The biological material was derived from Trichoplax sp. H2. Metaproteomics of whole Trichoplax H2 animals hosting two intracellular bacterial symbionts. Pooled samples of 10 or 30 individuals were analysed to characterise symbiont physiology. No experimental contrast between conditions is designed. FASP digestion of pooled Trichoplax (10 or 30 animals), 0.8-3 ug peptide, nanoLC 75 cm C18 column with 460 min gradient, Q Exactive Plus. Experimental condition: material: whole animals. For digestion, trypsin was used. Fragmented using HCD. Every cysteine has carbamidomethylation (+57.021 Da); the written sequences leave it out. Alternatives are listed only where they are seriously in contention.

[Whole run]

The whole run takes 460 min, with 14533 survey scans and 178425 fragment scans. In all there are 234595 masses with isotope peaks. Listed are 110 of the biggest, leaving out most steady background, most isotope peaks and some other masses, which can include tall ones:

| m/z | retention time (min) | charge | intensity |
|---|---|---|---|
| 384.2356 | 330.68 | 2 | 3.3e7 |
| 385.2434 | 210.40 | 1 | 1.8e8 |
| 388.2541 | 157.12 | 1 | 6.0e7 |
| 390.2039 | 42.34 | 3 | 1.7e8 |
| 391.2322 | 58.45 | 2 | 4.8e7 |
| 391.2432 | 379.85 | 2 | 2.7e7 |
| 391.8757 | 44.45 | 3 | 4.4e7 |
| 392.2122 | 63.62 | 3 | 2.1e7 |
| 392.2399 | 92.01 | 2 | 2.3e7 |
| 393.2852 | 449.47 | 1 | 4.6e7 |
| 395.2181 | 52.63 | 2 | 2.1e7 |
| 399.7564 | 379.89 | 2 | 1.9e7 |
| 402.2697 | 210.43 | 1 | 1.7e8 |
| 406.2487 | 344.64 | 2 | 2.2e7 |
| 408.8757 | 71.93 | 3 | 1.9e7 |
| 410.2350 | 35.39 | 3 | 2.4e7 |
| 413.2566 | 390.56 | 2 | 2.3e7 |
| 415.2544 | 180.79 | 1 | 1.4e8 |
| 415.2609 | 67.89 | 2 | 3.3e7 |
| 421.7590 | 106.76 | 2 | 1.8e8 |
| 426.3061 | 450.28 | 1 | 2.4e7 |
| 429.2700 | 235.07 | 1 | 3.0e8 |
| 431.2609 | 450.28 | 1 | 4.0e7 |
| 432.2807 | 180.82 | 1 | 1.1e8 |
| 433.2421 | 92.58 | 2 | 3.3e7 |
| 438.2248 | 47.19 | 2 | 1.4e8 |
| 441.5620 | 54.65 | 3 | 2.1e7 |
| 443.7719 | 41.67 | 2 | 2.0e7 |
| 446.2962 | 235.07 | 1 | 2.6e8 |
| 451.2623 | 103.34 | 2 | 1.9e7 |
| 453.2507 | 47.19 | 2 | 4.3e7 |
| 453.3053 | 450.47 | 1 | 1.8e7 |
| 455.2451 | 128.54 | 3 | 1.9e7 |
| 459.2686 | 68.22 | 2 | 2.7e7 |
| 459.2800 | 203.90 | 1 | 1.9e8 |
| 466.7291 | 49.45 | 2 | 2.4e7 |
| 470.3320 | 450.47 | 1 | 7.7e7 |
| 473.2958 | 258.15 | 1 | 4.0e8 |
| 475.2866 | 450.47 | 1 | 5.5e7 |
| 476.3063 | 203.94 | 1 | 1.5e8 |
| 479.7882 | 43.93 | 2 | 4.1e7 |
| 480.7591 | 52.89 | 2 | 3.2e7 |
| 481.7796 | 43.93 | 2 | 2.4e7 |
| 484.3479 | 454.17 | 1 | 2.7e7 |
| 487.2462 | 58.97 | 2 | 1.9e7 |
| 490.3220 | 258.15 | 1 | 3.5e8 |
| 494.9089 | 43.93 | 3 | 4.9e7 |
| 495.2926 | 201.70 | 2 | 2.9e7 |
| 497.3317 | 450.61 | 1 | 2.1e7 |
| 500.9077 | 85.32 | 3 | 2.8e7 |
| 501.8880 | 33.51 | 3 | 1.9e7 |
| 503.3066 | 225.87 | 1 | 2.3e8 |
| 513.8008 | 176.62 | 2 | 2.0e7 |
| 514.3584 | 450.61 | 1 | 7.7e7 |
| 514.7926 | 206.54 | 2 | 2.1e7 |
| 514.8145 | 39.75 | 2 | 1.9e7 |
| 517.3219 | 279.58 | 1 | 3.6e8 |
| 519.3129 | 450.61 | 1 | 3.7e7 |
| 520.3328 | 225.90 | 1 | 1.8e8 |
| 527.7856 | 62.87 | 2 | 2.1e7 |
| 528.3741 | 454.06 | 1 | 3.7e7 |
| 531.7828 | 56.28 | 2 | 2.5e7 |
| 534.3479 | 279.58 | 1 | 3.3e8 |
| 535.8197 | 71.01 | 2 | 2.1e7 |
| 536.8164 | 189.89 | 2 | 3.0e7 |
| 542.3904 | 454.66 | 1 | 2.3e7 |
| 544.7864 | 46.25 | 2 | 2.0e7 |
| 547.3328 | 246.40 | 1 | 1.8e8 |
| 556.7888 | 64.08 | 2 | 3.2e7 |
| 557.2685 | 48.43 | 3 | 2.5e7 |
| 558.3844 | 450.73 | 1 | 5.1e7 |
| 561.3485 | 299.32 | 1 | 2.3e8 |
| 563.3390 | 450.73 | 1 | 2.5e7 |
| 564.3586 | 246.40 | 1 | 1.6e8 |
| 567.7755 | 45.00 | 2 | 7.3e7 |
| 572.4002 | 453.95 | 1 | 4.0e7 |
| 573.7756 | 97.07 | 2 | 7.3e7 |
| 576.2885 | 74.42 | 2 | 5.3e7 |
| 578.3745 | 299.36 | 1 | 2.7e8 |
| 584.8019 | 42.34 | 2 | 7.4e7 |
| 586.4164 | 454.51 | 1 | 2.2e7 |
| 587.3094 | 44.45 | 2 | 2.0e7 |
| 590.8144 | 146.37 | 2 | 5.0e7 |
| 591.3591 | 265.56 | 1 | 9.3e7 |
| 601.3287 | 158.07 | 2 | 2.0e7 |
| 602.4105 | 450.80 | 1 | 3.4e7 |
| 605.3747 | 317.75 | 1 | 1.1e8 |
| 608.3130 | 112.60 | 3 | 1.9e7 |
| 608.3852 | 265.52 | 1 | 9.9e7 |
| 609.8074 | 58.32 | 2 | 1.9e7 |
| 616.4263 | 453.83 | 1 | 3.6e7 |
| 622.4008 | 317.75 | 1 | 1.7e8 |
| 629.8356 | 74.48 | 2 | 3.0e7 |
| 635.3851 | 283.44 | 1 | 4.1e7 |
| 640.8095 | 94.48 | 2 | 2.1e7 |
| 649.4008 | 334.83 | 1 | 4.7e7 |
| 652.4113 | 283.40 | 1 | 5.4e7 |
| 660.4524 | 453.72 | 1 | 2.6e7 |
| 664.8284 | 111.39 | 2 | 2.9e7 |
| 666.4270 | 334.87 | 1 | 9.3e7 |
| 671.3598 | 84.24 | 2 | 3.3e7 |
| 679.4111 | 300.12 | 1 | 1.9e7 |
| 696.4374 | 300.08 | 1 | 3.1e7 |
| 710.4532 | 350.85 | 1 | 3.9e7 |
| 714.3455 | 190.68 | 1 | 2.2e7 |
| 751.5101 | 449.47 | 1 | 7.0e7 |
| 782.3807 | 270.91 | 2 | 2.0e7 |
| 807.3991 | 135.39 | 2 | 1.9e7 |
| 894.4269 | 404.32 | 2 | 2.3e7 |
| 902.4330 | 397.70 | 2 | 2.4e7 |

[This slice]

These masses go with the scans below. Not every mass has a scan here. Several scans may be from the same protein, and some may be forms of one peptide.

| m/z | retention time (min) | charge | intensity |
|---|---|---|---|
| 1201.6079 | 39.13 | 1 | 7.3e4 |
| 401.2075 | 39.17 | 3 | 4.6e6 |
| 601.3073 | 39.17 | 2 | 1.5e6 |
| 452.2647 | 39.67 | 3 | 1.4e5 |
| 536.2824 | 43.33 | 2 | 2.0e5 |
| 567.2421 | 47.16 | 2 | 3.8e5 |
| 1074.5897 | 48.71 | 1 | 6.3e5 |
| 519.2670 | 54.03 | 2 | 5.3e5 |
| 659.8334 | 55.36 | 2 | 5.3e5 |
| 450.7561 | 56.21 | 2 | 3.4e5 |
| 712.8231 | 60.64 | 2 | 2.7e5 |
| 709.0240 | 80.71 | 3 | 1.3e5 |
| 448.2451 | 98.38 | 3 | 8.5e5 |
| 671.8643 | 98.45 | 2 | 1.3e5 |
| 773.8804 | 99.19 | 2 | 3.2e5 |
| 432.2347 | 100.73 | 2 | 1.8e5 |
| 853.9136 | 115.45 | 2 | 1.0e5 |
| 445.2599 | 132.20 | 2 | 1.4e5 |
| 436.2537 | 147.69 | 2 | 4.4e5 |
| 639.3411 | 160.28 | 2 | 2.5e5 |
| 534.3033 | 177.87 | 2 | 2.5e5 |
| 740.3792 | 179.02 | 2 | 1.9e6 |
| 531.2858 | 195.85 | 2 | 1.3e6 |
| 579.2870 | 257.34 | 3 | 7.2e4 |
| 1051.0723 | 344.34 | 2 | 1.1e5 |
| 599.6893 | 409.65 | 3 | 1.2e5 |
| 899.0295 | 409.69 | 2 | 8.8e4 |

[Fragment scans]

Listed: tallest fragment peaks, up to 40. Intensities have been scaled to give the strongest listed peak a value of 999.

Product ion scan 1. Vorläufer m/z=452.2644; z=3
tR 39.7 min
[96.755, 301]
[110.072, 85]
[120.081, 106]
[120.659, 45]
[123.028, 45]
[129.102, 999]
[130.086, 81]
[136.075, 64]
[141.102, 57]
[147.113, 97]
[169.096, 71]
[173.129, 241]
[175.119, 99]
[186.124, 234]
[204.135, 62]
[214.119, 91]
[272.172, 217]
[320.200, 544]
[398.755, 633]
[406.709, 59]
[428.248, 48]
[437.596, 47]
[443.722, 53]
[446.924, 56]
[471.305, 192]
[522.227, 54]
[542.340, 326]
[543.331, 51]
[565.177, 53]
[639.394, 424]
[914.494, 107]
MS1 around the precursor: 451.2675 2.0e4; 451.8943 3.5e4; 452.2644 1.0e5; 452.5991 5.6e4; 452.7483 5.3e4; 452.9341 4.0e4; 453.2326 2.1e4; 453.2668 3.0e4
Match: KVNVSSTPAAKPR
How sure: 0.99
Interpreted peaks: [(320.200, "y6²⁺"), (639.394, "y6"), (542.340, "y5"), (272.172, "y2"), (471.305, "y4"), (175.119, "y1")]

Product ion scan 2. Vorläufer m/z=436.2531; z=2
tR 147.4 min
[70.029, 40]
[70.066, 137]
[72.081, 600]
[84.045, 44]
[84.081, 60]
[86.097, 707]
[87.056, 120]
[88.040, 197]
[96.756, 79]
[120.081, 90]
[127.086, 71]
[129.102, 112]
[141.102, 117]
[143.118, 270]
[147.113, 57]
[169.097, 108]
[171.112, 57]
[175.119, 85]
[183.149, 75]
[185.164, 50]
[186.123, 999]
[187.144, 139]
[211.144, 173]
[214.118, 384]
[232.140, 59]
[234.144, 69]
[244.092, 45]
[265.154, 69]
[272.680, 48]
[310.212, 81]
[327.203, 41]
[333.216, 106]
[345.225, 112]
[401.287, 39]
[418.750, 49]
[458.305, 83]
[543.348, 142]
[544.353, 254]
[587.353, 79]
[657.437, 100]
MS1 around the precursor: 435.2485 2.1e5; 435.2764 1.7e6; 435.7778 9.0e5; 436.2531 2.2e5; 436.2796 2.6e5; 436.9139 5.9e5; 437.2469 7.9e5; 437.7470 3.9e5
Match: GLNEILGR
How sure: 0.99
Interpreted peaks: [(86.097, "Imm-L/I"), (143.118, "a2"), (87.056, "Imm-N"), (345.225, "y3"), (175.119, "y1"), (458.305, "y4"), (587.353, "y5"), (232.140, "y2"), (171.112, "b2"), (84.045, "Imm-E-H2O")]

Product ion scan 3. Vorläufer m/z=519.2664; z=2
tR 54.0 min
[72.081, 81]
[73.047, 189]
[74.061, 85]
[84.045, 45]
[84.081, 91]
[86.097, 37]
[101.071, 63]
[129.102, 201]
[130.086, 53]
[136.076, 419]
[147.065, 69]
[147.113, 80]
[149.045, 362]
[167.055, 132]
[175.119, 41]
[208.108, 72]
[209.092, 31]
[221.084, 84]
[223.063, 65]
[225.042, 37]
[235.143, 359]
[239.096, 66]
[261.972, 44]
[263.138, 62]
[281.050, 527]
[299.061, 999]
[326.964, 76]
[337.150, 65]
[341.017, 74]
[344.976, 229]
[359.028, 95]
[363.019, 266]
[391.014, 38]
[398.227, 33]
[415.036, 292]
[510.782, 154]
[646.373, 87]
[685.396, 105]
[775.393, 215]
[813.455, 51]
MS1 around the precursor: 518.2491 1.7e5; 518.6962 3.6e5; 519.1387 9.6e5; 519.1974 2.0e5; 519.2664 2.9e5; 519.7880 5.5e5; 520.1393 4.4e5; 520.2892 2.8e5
Match: YVGNTENLK
How sure: 0.90
Interpreted peaks: [(136.076, "Imm-Y"), (235.143, "a2"), (775.393, "y7"), (129.102, "y1-H2O"), (84.081, "Imm-K-NH3"), (74.061, "Imm-T"), (72.081, "Imm-V"), (147.113, "y1"), (263.138, "b2"), (130.086, "y1-NH3"), (84.045, "Imm-E-H2O"), (86.097, "Imm-L/I")]

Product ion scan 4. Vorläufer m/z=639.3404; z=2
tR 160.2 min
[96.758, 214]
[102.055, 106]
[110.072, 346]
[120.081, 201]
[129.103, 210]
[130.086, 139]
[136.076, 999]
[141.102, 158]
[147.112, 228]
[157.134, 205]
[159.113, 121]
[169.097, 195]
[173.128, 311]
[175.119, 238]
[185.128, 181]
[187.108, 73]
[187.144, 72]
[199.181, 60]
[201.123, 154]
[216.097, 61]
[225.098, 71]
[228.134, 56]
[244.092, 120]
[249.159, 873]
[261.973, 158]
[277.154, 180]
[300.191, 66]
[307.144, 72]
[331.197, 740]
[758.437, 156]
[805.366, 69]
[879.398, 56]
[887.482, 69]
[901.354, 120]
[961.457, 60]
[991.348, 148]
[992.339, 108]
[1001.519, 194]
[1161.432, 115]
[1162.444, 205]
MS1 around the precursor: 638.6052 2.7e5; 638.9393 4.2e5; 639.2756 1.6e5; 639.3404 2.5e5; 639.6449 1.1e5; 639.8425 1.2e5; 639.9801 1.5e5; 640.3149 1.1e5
Match: YLNEGGISIPSK
How sure: 0.90
Interpreted peaks: [(136.076, "Imm-Y"), (249.159, "a2"), (331.197, "y3"), (173.128, "int. IS-CO"), (147.112, "y1"), (129.103, "y1-H2O"), (1001.519, "y10"), (277.154, "b2"), (758.437, "y8"), (201.123, "int. IS"), (130.086, "y1-NH3"), (244.092, "int. NE"), (102.055, "Imm-E"), (887.482, "y9"), (216.097, "int. NE-CO"), (228.134, "int. LN")]

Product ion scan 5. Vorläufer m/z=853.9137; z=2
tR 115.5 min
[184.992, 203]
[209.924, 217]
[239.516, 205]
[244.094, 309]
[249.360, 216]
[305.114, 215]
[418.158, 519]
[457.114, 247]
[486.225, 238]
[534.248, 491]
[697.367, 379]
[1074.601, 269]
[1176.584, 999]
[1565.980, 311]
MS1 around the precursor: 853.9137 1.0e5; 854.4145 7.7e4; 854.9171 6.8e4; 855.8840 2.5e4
Match: SSDQISVNQTIGTDNK
How sure: 0.60
Interpreted peaks: [(1176.584, "y11"), (418.158, "b4"), (534.248, "y5"), (244.094, "int. DQ")]

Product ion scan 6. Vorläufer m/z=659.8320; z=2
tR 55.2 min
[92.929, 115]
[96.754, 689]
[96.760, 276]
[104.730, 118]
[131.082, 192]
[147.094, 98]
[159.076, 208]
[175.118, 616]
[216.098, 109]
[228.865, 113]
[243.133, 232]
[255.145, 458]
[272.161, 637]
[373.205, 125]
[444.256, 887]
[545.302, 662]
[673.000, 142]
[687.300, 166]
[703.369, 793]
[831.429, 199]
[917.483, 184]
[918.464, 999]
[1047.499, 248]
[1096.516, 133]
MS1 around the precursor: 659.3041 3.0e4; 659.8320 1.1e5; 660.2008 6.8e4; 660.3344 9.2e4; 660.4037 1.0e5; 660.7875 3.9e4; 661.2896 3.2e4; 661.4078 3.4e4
Match: SAIESQSATPATR
How sure: 0.99
Interpreted peaks: [(918.464, "y9"), (444.256, "y4"), (703.369, "y7"), (545.302, "y5"), (272.161, "b3"), (175.118, "y1"), (1047.499, "y10"), (243.133, "int. IE"), (159.076, "b2"), (831.429, "y8"), (131.082, "a2"), (216.098, "int. SQ")]

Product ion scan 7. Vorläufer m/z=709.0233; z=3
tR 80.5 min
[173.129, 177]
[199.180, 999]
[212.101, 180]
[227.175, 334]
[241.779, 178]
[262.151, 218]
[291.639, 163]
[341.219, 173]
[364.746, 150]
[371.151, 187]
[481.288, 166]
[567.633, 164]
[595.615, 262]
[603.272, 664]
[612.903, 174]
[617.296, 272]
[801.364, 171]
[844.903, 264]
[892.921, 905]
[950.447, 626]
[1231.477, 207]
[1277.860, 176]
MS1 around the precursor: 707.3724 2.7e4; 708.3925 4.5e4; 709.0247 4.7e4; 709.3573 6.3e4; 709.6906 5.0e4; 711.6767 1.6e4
Match: LLNPSGEVTHSTSAKPDESR
How sure: 0.60
Interpreted peaks: [(199.180, "a2"), (892.921, "y17²⁺"), (603.272, "y5"), (227.175, "b2"), (595.615, "y17³⁺"), (262.151, "y2"), (212.101, "int. NP"), (341.219, "b3")]

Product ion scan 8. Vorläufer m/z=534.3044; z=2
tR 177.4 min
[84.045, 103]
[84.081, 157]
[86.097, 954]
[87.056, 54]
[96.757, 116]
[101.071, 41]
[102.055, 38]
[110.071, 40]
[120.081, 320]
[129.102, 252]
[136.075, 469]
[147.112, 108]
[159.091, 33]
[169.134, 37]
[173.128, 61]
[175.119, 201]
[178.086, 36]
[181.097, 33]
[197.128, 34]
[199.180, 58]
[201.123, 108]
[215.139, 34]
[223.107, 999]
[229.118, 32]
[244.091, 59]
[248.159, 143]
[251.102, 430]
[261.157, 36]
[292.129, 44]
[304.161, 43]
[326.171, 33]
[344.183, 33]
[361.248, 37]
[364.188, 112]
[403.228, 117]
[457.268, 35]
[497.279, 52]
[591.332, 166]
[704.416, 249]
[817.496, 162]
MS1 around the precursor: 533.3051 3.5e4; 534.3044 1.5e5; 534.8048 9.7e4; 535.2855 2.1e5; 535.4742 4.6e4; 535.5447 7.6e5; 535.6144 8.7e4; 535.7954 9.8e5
Match: SYLITEITK
How sure: 0.99
Interpreted peaks: [(223.107, "a2"), (86.097, "Imm-L/I"), (136.075, "Imm-Y"), (251.102, "b2"), (129.102, "y1-H2O"), (704.416, "y6"), (591.332, "y5"), (817.496, "y7"), (84.081, "Imm-K-NH3"), (248.159, "y2"), (364.188, "b3"), (147.112, "y1"), (84.045, "Imm-E-H2O"), (102.055, "Imm-E"), (361.248, "y3"), (215.139, "int. IT"), (197.128, "int. IT-H2O"), (344.183, "int. ITE"), (326.171, "int. ITE-H2O")]

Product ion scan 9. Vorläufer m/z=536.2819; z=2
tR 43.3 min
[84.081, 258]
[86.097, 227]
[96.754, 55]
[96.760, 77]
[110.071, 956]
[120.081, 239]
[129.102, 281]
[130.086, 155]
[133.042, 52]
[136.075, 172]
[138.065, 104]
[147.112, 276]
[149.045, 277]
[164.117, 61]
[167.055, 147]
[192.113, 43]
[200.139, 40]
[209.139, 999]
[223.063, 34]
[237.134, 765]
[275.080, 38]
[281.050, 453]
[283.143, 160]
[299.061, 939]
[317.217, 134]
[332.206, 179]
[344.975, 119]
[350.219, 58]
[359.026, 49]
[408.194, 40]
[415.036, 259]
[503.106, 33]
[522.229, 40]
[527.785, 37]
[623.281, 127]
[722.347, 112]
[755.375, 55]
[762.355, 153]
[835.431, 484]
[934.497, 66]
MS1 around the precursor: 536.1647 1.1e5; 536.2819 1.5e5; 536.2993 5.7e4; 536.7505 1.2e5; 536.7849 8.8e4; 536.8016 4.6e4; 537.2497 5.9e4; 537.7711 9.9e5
Match: HVLVTNCTK
How sure: 0.99
Interpreted peaks: [(209.139, "a2"), (110.071, "Imm-H"), (237.134, "b2"), (835.431, "y7"), (129.102, "y1-H2O"), (147.112, "y1"), (84.081, "Imm-K-NH3"), (86.097, "Imm-L/I"), (332.206, "b3-H2O"), (130.086, "y1-NH3"), (623.281, "y5"), (722.347, "y6"), (934.497, "y8"), (350.219, "b3"), (133.042, "Imm-C(cam)"), (408.194, "y3"), (522.229, "y4"), (275.080, "int. NC")]

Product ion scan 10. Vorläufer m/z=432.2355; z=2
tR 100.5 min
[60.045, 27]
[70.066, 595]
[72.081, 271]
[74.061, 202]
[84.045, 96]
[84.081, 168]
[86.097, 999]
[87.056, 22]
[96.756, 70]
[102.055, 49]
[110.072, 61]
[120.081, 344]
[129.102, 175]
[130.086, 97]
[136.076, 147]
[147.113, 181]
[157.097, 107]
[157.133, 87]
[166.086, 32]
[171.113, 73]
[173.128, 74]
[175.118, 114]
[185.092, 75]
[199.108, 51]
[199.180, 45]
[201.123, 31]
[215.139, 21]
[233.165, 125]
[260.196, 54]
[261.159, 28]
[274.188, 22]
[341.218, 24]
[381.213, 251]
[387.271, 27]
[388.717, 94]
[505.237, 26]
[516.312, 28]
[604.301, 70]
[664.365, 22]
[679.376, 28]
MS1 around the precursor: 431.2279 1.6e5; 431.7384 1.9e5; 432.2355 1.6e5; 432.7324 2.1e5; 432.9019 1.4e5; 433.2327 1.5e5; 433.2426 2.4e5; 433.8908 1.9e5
Match: SPYELVR
How sure: 0.95
Interpreted peaks: [(86.097, "Imm-L/I"), (70.066, "Imm-P"), (72.081, "Imm-V"), (136.076, "Imm-Y"), (175.118, "y1"), (157.097, "a2"), (84.045, "Imm-E-H2O"), (388.717, "y6²⁺"), (185.092, "b2"), (102.055, "Imm-E"), (679.376, "y5"), (516.312, "y4"), (60.045, "a1"), (387.271, "y3"), (274.188, "y2")]

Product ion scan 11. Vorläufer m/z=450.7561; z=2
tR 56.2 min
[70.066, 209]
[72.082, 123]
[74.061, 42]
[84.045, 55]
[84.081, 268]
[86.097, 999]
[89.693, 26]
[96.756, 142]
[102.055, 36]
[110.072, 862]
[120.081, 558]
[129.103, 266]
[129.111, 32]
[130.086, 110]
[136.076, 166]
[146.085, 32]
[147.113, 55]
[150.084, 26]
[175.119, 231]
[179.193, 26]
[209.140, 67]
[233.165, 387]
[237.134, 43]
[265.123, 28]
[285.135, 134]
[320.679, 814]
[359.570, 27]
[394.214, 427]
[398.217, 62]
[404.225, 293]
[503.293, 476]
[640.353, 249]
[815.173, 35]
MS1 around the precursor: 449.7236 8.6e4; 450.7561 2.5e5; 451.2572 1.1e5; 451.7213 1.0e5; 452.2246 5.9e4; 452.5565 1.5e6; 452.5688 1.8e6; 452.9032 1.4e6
Match: IFHVQTR
How sure: 0.98
Interpreted peaks: [(86.097, "Imm-L/I"), (110.072, "Imm-H"), (320.679, "y5²⁺"), (120.081, "Imm-F"), (503.293, "y4"), (394.214, "y6²⁺"), (233.165, "a2"), (404.225, "y3"), (640.353, "y5"), (175.119, "y1"), (285.135, "int. FH"), (72.082, "Imm-V"), (209.140, "int. HV-CO"), (398.217, "b3"), (84.045, "Imm-Q-NH3"), (237.134, "int. HV"), (74.061, "Imm-T")]

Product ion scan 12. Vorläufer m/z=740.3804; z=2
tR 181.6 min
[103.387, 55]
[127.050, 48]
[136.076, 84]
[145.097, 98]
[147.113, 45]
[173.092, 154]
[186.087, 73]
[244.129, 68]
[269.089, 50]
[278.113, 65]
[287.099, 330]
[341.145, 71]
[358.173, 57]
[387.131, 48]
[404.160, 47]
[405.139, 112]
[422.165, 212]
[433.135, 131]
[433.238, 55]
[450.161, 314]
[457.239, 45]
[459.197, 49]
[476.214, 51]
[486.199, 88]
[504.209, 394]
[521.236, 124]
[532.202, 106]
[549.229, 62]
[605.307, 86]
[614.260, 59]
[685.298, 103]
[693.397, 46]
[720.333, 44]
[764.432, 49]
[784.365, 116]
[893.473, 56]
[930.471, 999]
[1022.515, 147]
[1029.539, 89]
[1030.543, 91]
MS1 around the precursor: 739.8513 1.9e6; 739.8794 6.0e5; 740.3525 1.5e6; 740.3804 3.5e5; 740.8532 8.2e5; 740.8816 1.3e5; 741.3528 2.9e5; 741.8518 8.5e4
Match: TAANVEEAFINTAK via the M+1 peak
How sure: 0.90
Interpreted peaks: [(173.092, "b2"), (1022.515, "y9"), (145.097, "a2"), (341.145, "b4-NH3"), (244.129, "b3"), (358.173, "b4"), (893.473, "y8"), (433.238, "y4"), (764.432, "y7"), (693.397, "y6"), (147.113, "y1"), (457.239, "b5")]

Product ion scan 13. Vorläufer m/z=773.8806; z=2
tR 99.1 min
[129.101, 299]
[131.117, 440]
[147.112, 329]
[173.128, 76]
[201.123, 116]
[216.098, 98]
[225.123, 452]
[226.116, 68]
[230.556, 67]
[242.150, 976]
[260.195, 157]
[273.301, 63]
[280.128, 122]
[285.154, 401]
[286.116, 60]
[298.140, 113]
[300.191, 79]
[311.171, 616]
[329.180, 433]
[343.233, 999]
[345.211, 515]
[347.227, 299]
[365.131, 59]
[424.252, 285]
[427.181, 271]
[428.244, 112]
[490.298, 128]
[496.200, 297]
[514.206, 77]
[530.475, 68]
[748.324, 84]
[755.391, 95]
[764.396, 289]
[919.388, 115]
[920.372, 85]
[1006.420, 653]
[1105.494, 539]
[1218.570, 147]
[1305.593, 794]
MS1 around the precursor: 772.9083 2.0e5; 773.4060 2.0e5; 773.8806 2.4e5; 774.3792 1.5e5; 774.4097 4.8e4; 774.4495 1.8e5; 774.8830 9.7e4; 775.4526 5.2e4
Match: IQSIVSGNCQDPTK
How sure: 0.99
Interpreted peaks: [(242.150, "b2"), (1305.593, "y12"), (1006.420, "y9"), (311.171, "b3-H2O"), (1105.494, "y10"), (345.211, "y3"), (225.123, "b2-NH3"), (329.180, "b3"), (147.112, "y1"), (129.101, "y1-H2O"), (424.252, "b4-H2O"), (1218.570, "y11"), (201.123, "int. SI"), (919.388, "y8"), (428.244, "int. QSIV"), (216.098, "int. QS"), (748.324, "y6"), (300.191, "int. SIV"), (173.128, "int. SI-CO")]

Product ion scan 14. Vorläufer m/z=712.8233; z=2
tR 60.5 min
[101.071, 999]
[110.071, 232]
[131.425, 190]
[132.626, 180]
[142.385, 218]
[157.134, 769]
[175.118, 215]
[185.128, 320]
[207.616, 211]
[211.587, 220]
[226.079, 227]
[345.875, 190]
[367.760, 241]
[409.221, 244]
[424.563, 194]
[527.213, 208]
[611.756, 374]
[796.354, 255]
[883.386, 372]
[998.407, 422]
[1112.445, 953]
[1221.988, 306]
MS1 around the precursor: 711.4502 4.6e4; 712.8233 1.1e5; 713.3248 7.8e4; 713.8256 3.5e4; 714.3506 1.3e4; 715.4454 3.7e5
Match: LAQNDSGSNEFSR
How sure: 0.99
Interpreted peaks: [(101.071, "Imm-Q"), (1112.445, "y10"), (157.134, "a2"), (998.407, "y9"), (611.756, "y11-H2O²⁺"), (883.386, "y8"), (185.128, "b2"), (796.354, "y7"), (409.221, "y3"), (175.118, "y1")]

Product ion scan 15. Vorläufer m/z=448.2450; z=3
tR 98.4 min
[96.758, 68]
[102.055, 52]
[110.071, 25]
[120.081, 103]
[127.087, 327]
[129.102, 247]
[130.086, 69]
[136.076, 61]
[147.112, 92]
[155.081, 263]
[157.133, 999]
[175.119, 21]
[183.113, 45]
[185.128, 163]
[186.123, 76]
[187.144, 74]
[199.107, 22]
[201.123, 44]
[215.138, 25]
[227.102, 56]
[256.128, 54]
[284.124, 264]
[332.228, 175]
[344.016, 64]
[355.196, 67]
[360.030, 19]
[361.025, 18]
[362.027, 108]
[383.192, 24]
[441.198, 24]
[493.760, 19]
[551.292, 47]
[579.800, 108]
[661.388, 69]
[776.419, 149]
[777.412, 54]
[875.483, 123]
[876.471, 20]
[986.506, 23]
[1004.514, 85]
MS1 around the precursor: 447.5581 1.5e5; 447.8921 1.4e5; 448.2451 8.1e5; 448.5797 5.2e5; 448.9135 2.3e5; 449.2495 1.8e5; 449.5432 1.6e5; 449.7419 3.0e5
Match: AIGPEVDTIN[+0.9840]GKK
How sure: 0.98
Interpreted peaks: [(157.133, "a2"), (127.087, "int. GP-CO"), (284.124, "int. GPE"), (155.081, "int. GP"), (129.102, "y1-H2O"), (332.228, "y3"), (185.128, "b2"), (776.419, "y7"), (875.483, "y8"), (579.800, "y11²⁺"), (147.112, "y1"), (1004.514, "y9"), (186.123, "int. GK"), (187.144, "int. TI-CO"), (661.388, "y6"), (130.086, "y1-NH3"), (227.102, "int. PE"), (102.055, "Imm-E"), (551.292, "y10²⁺"), (215.138, "int. TI"), (383.192, "int. GPEV"), (441.198, "int. PEVD"), (986.506, "y9-H2O"), (199.107, "int. PE-CO"), (493.760, "y9-H2O²⁺")]

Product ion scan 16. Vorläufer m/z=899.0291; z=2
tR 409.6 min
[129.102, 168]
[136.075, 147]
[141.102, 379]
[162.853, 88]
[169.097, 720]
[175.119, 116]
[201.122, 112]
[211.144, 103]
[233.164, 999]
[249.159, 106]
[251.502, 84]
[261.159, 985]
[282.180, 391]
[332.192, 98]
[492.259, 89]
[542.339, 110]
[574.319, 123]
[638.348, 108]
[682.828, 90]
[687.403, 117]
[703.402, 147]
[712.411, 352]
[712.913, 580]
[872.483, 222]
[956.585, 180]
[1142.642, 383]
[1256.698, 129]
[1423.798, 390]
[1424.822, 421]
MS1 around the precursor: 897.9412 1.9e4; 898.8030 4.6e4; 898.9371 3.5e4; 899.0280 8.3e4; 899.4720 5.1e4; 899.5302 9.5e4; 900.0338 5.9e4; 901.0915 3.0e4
Match: FLLPAIGEGLVLLEGQK
How sure: 0.99
Interpreted peaks: [(233.164, "a2"), (261.159, "b2"), (169.097, "int. PA"), (712.913, "y14²⁺ 13C"), (282.180, "int. LPA"), (1142.642, "y11"), (141.102, "int. PA-CO"), (712.411, "y14²⁺"), (956.585, "y9"), (129.102, "y1-H2O"), (703.402, "y14-H2O²⁺"), (574.319, "y5"), (687.403, "y6"), (542.339, "b5"), (211.144, "int. LP"), (332.192, "y3")]

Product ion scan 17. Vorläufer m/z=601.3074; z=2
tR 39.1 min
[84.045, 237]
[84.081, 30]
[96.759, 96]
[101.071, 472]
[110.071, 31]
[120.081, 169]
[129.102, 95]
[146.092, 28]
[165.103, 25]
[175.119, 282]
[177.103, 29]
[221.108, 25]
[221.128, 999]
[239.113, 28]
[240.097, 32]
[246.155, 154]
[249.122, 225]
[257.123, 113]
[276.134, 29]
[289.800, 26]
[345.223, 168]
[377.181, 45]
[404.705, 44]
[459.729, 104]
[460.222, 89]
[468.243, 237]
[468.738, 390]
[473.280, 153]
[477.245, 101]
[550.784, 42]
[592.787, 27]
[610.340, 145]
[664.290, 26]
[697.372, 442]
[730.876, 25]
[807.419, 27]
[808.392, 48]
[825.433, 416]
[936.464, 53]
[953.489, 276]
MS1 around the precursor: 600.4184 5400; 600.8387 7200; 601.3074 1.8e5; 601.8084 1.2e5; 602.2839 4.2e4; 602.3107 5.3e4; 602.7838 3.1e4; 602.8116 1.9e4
Match: TFQQSHQVAR
How sure: 0.99
Interpreted peaks: [(221.128, "a2"), (101.071, "Imm-Q"), (697.372, "y6"), (825.433, "y7"), (468.738, "y8-NH3²⁺"), (175.119, "y1"), (953.489, "y8"), (84.045, "Imm-Q-NH3"), (468.243, "y8-H2O²⁺"), (249.122, "b2"), (120.081, "Imm-F"), (345.223, "y3"), (246.155, "y2"), (473.280, "y4"), (610.340, "y5"), (257.123, "int. QQ"), (477.245, "y8²⁺"), (936.464, "y8-NH3"), (377.181, "b3"), (404.705, "y7-NH3²⁺"), (550.784, "y9²⁺"), (110.071, "Imm-H"), (276.134, "int. FQ"), (592.787, "precursor-NH3²⁺"), (807.419, "y7-H2O")]

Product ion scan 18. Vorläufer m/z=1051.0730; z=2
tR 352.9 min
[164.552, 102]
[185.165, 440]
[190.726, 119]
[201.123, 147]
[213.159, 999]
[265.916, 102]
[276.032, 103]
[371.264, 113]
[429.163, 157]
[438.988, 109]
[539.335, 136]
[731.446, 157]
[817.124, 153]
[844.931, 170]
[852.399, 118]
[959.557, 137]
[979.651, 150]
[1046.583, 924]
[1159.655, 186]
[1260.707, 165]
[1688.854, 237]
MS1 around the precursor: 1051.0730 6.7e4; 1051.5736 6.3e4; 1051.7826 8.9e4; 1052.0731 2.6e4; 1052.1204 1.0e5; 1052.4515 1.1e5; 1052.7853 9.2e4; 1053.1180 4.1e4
Match: VIISPTDDTISIDGVTSLVR
How sure: 0.90
Interpreted peaks: [(213.159, "b2"), (1046.583, "y10"), (185.165, "a2"), (1688.854, "y16"), (1159.655, "y11"), (844.931, "y16²⁺"), (1260.707, "y12"), (731.446, "y7"), (201.123, "int. IS"), (959.557, "y9")]

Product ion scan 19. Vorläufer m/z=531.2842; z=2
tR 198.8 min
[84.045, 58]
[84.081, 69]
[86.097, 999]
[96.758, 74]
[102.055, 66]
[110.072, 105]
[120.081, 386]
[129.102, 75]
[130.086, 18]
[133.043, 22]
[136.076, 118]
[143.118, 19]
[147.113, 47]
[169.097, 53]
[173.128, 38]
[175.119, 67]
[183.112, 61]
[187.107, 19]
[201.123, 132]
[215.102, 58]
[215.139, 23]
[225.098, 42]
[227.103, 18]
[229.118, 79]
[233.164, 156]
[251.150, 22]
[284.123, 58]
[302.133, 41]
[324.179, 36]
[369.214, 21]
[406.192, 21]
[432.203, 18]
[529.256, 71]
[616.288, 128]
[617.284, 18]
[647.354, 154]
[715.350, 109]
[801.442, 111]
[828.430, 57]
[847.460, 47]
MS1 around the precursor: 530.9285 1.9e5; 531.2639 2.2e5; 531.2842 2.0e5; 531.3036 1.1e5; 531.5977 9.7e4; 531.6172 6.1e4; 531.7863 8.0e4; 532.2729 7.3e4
Match: VDSLPEVFR
How sure: 0.95
Interpreted peaks: [(86.097, "Imm-L/I"), (120.081, "Imm-F"), (647.354, "y5"), (201.123, "int. SL"), (175.119, "y1"), (102.055, "Imm-E"), (183.112, "int. SL-H2O"), (215.102, "b2"), (284.123, "b3-H2O"), (84.045, "Imm-E-H2O"), (847.460, "y7"), (302.133, "b3"), (173.128, "int. SL-CO"), (324.179, "y5²⁺"), (187.107, "a2"), (227.103, "int. PE")]
Probably co-isolated: IDFYSHLVSPPCR, charge 3, m/z 530.93; its peaks: b2 229.118, y3 432.203, y4 529.256, y5 616.288, y6 715.350

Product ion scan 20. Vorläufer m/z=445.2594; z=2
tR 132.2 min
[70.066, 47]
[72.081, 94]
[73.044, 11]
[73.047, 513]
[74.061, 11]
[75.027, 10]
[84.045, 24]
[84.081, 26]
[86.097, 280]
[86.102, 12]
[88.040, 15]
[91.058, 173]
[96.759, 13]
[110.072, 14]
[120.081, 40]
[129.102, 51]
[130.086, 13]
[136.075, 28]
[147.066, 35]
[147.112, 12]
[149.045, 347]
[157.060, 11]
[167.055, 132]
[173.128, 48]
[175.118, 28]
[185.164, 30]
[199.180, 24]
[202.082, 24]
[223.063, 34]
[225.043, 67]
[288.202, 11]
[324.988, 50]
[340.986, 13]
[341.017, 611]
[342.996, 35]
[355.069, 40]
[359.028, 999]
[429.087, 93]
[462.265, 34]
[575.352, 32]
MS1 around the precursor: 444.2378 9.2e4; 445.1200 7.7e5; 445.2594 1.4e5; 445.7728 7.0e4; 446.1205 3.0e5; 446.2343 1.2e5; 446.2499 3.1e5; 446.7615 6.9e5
Match: NSLLSSIR
How sure: 0.90
Interpreted peaks: [(86.097, "Imm-L/I"), (462.265, "y4"), (575.352, "y5"), (175.118, "y1"), (202.082, "b2"), (288.202, "y2")]

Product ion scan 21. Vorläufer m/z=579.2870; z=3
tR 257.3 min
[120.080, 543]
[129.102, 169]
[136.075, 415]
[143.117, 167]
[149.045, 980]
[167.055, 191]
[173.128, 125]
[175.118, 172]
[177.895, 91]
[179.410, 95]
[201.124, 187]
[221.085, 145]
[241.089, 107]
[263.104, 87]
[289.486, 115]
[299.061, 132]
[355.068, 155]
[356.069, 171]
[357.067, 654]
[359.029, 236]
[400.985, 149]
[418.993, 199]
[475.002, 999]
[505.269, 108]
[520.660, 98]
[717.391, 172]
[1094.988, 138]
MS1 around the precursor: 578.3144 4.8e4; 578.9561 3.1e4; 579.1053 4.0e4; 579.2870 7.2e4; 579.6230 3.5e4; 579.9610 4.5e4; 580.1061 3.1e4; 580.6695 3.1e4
Match: none found

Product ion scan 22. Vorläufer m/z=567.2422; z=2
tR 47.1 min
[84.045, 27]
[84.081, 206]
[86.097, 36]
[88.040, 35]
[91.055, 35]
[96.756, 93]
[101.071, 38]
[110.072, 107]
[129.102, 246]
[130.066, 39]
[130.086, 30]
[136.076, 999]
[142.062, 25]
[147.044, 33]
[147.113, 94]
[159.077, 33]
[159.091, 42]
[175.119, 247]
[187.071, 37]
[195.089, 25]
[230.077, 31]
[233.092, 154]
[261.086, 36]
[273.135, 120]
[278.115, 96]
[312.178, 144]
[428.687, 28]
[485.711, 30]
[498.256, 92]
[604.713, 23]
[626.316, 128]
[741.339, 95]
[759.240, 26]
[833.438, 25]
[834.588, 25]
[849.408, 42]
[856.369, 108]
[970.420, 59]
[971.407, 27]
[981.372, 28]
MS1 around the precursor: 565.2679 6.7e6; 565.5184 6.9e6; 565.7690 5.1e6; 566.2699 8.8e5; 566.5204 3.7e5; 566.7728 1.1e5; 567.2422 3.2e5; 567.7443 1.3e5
Match: YNDDQWHR
How sure: 0.99
Interpreted peaks: [(136.076, "Imm-Y"), (175.119, "y1"), (312.178, "y2"), (626.316, "y4"), (856.369, "y6"), (110.072, "Imm-H"), (278.115, "b2"), (741.339, "y5"), (498.256, "y3"), (970.420, "y7"), (159.091, "Imm-W"), (101.071, "Imm-Q"), (261.086, "b2-NH3"), (88.040, "Imm-D"), (230.077, "int. ND"), (485.711, "y7²⁺"), (428.687, "y6²⁺"), (84.045, "Imm-Q-NH3")]

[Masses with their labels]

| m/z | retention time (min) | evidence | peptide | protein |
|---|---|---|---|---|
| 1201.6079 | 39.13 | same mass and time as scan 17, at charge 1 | TFQQSHQVAR | Uncharacterized protein (B3S8K5) |
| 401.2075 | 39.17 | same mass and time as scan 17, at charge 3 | TFQQSHQVAR | Uncharacterized protein (B3S8K5) |
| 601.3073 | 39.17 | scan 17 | TFQQSHQVAR | Uncharacterized protein (B3S8K5) |
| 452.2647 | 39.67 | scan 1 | KVNVSSTPAAKPR | Uncharacterized protein (B3RXF6) |
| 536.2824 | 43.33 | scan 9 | HVLVTNCTK | Cytochrome P450 (B3RT29) |
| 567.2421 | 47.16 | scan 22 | YNDDQWHR | Uncharacterized protein (B3S8K5) |
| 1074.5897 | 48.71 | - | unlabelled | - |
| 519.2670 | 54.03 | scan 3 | YVGNTENLK | Uncharacterized protein (B3RI56) |
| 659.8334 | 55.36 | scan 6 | SAIESQSATPATR | WH2 domain-containing protein (B3SC07) |
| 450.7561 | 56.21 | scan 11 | IFHVQTR | Uncharacterized protein (B3S8K5) |
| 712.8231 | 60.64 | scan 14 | LAQNDSGSNEFSR | Uncharacterized protein (B3RXF6) |
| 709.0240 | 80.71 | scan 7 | LLNPSGEVTHSTSAKPDESR (uncertain) | WH2 domain-containing protein (B3SC07), if the peptide is right |
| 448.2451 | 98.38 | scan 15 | AIGPEVDTIN[+0.9840]GKK | Uncharacterized protein (B3S8K5) |
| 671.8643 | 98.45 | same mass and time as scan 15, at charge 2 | AIGPEVDTIN[+0.9840]GKK | Uncharacterized protein (B3S8K5) |
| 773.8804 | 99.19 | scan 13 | IQSIVSGNCQDPTK | Protein arginine N-methyltransferase (B3S6M9) |
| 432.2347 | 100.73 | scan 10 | SPYELVR | Uncharacterized protein (B3RI56) |
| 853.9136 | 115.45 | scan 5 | SSDQISVNQTIGTDNK (uncertain) | WH2 domain-containing protein (B3SC07), if the peptide is right |
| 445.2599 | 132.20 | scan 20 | NSLLSSIR | WH2 domain-containing protein (B3SC07) |
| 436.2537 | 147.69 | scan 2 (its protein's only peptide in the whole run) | GLNEILGR | Cleavage and polyadenylation specificity factor subunit 5 (B3S6Q6) (rests on one peptide) |
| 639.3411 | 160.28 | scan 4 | YLNEGGISIPSK | Protein arginine N-methyltransferase (B3S6M9) |
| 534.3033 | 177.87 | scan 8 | SYLITEITK | Uncharacterized protein (B3RI56) |
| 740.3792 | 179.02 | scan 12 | TAANVEEAFINTAK via the M+1 peak | Ras-related protein Rab-2A (B3S6V0) |
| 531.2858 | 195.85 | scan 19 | VDSLPEVFR | Uncharacterized protein (B3S8K5) |
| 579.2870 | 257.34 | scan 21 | unlabelled | - |
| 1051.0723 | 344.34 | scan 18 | VIISPTDDTISIDGVTSLVR | Uncharacterized protein (B3S8K5) |
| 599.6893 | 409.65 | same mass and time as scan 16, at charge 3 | FLLPAIGEGLVLLEGQK | Cytochrome P450 (B3RT29) |
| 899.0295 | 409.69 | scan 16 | FLLPAIGEGLVLLEGQK | Cytochrome P450 (B3RT29) |

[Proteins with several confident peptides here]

- Scans 1 and 14: 2 peptides of Uncharacterized protein (TRIADDRAFT_56191, B3RXF6, Trichoplax adhaerens). These scans cover residues 637-649 and 884-896 of its 1299 residues.
- Scans 3, 8 and 10: 3 peptides of Uncharacterized protein (TRIADDRAFT_63161, B3RI56, Trichoplax adhaerens). These scans cover residues 10-16, 247-255 and 322-330 of its 334 residues.
- Scans 4 and 13: 2 peptides of Protein arginine N-methyltransferase (TRIADDRAFT_59862, B3S6M9, Trichoplax adhaerens). These scans cover residues 247-260 and 436-447 of its 619 residues.
- Scans 6 and 20: 2 peptides of WH2 domain-containing protein (TRIADDRAFT_61805, B3SC07, Trichoplax adhaerens). These scans cover residues 45-52 and 160-172 of its 282 residues. Scans 5 and 7 may belong here too.
- Scans 9 and 16: 2 peptides of Cytochrome P450 (TRIADDRAFT_54815, B3RT29, Trichoplax adhaerens). These scans cover residues 102-110 and 120-136 of its 454 residues.
- Scans 11, 15, 17, 18, 19 and 22: 6 peptides of Uncharacterized protein (TRIADDRAFT_60571, B3S8K5, Trichoplax adhaerens). These scans cover residues 652-659, 673-691, 822-828, 865-884 and 1039-1051 of its 1055 residues.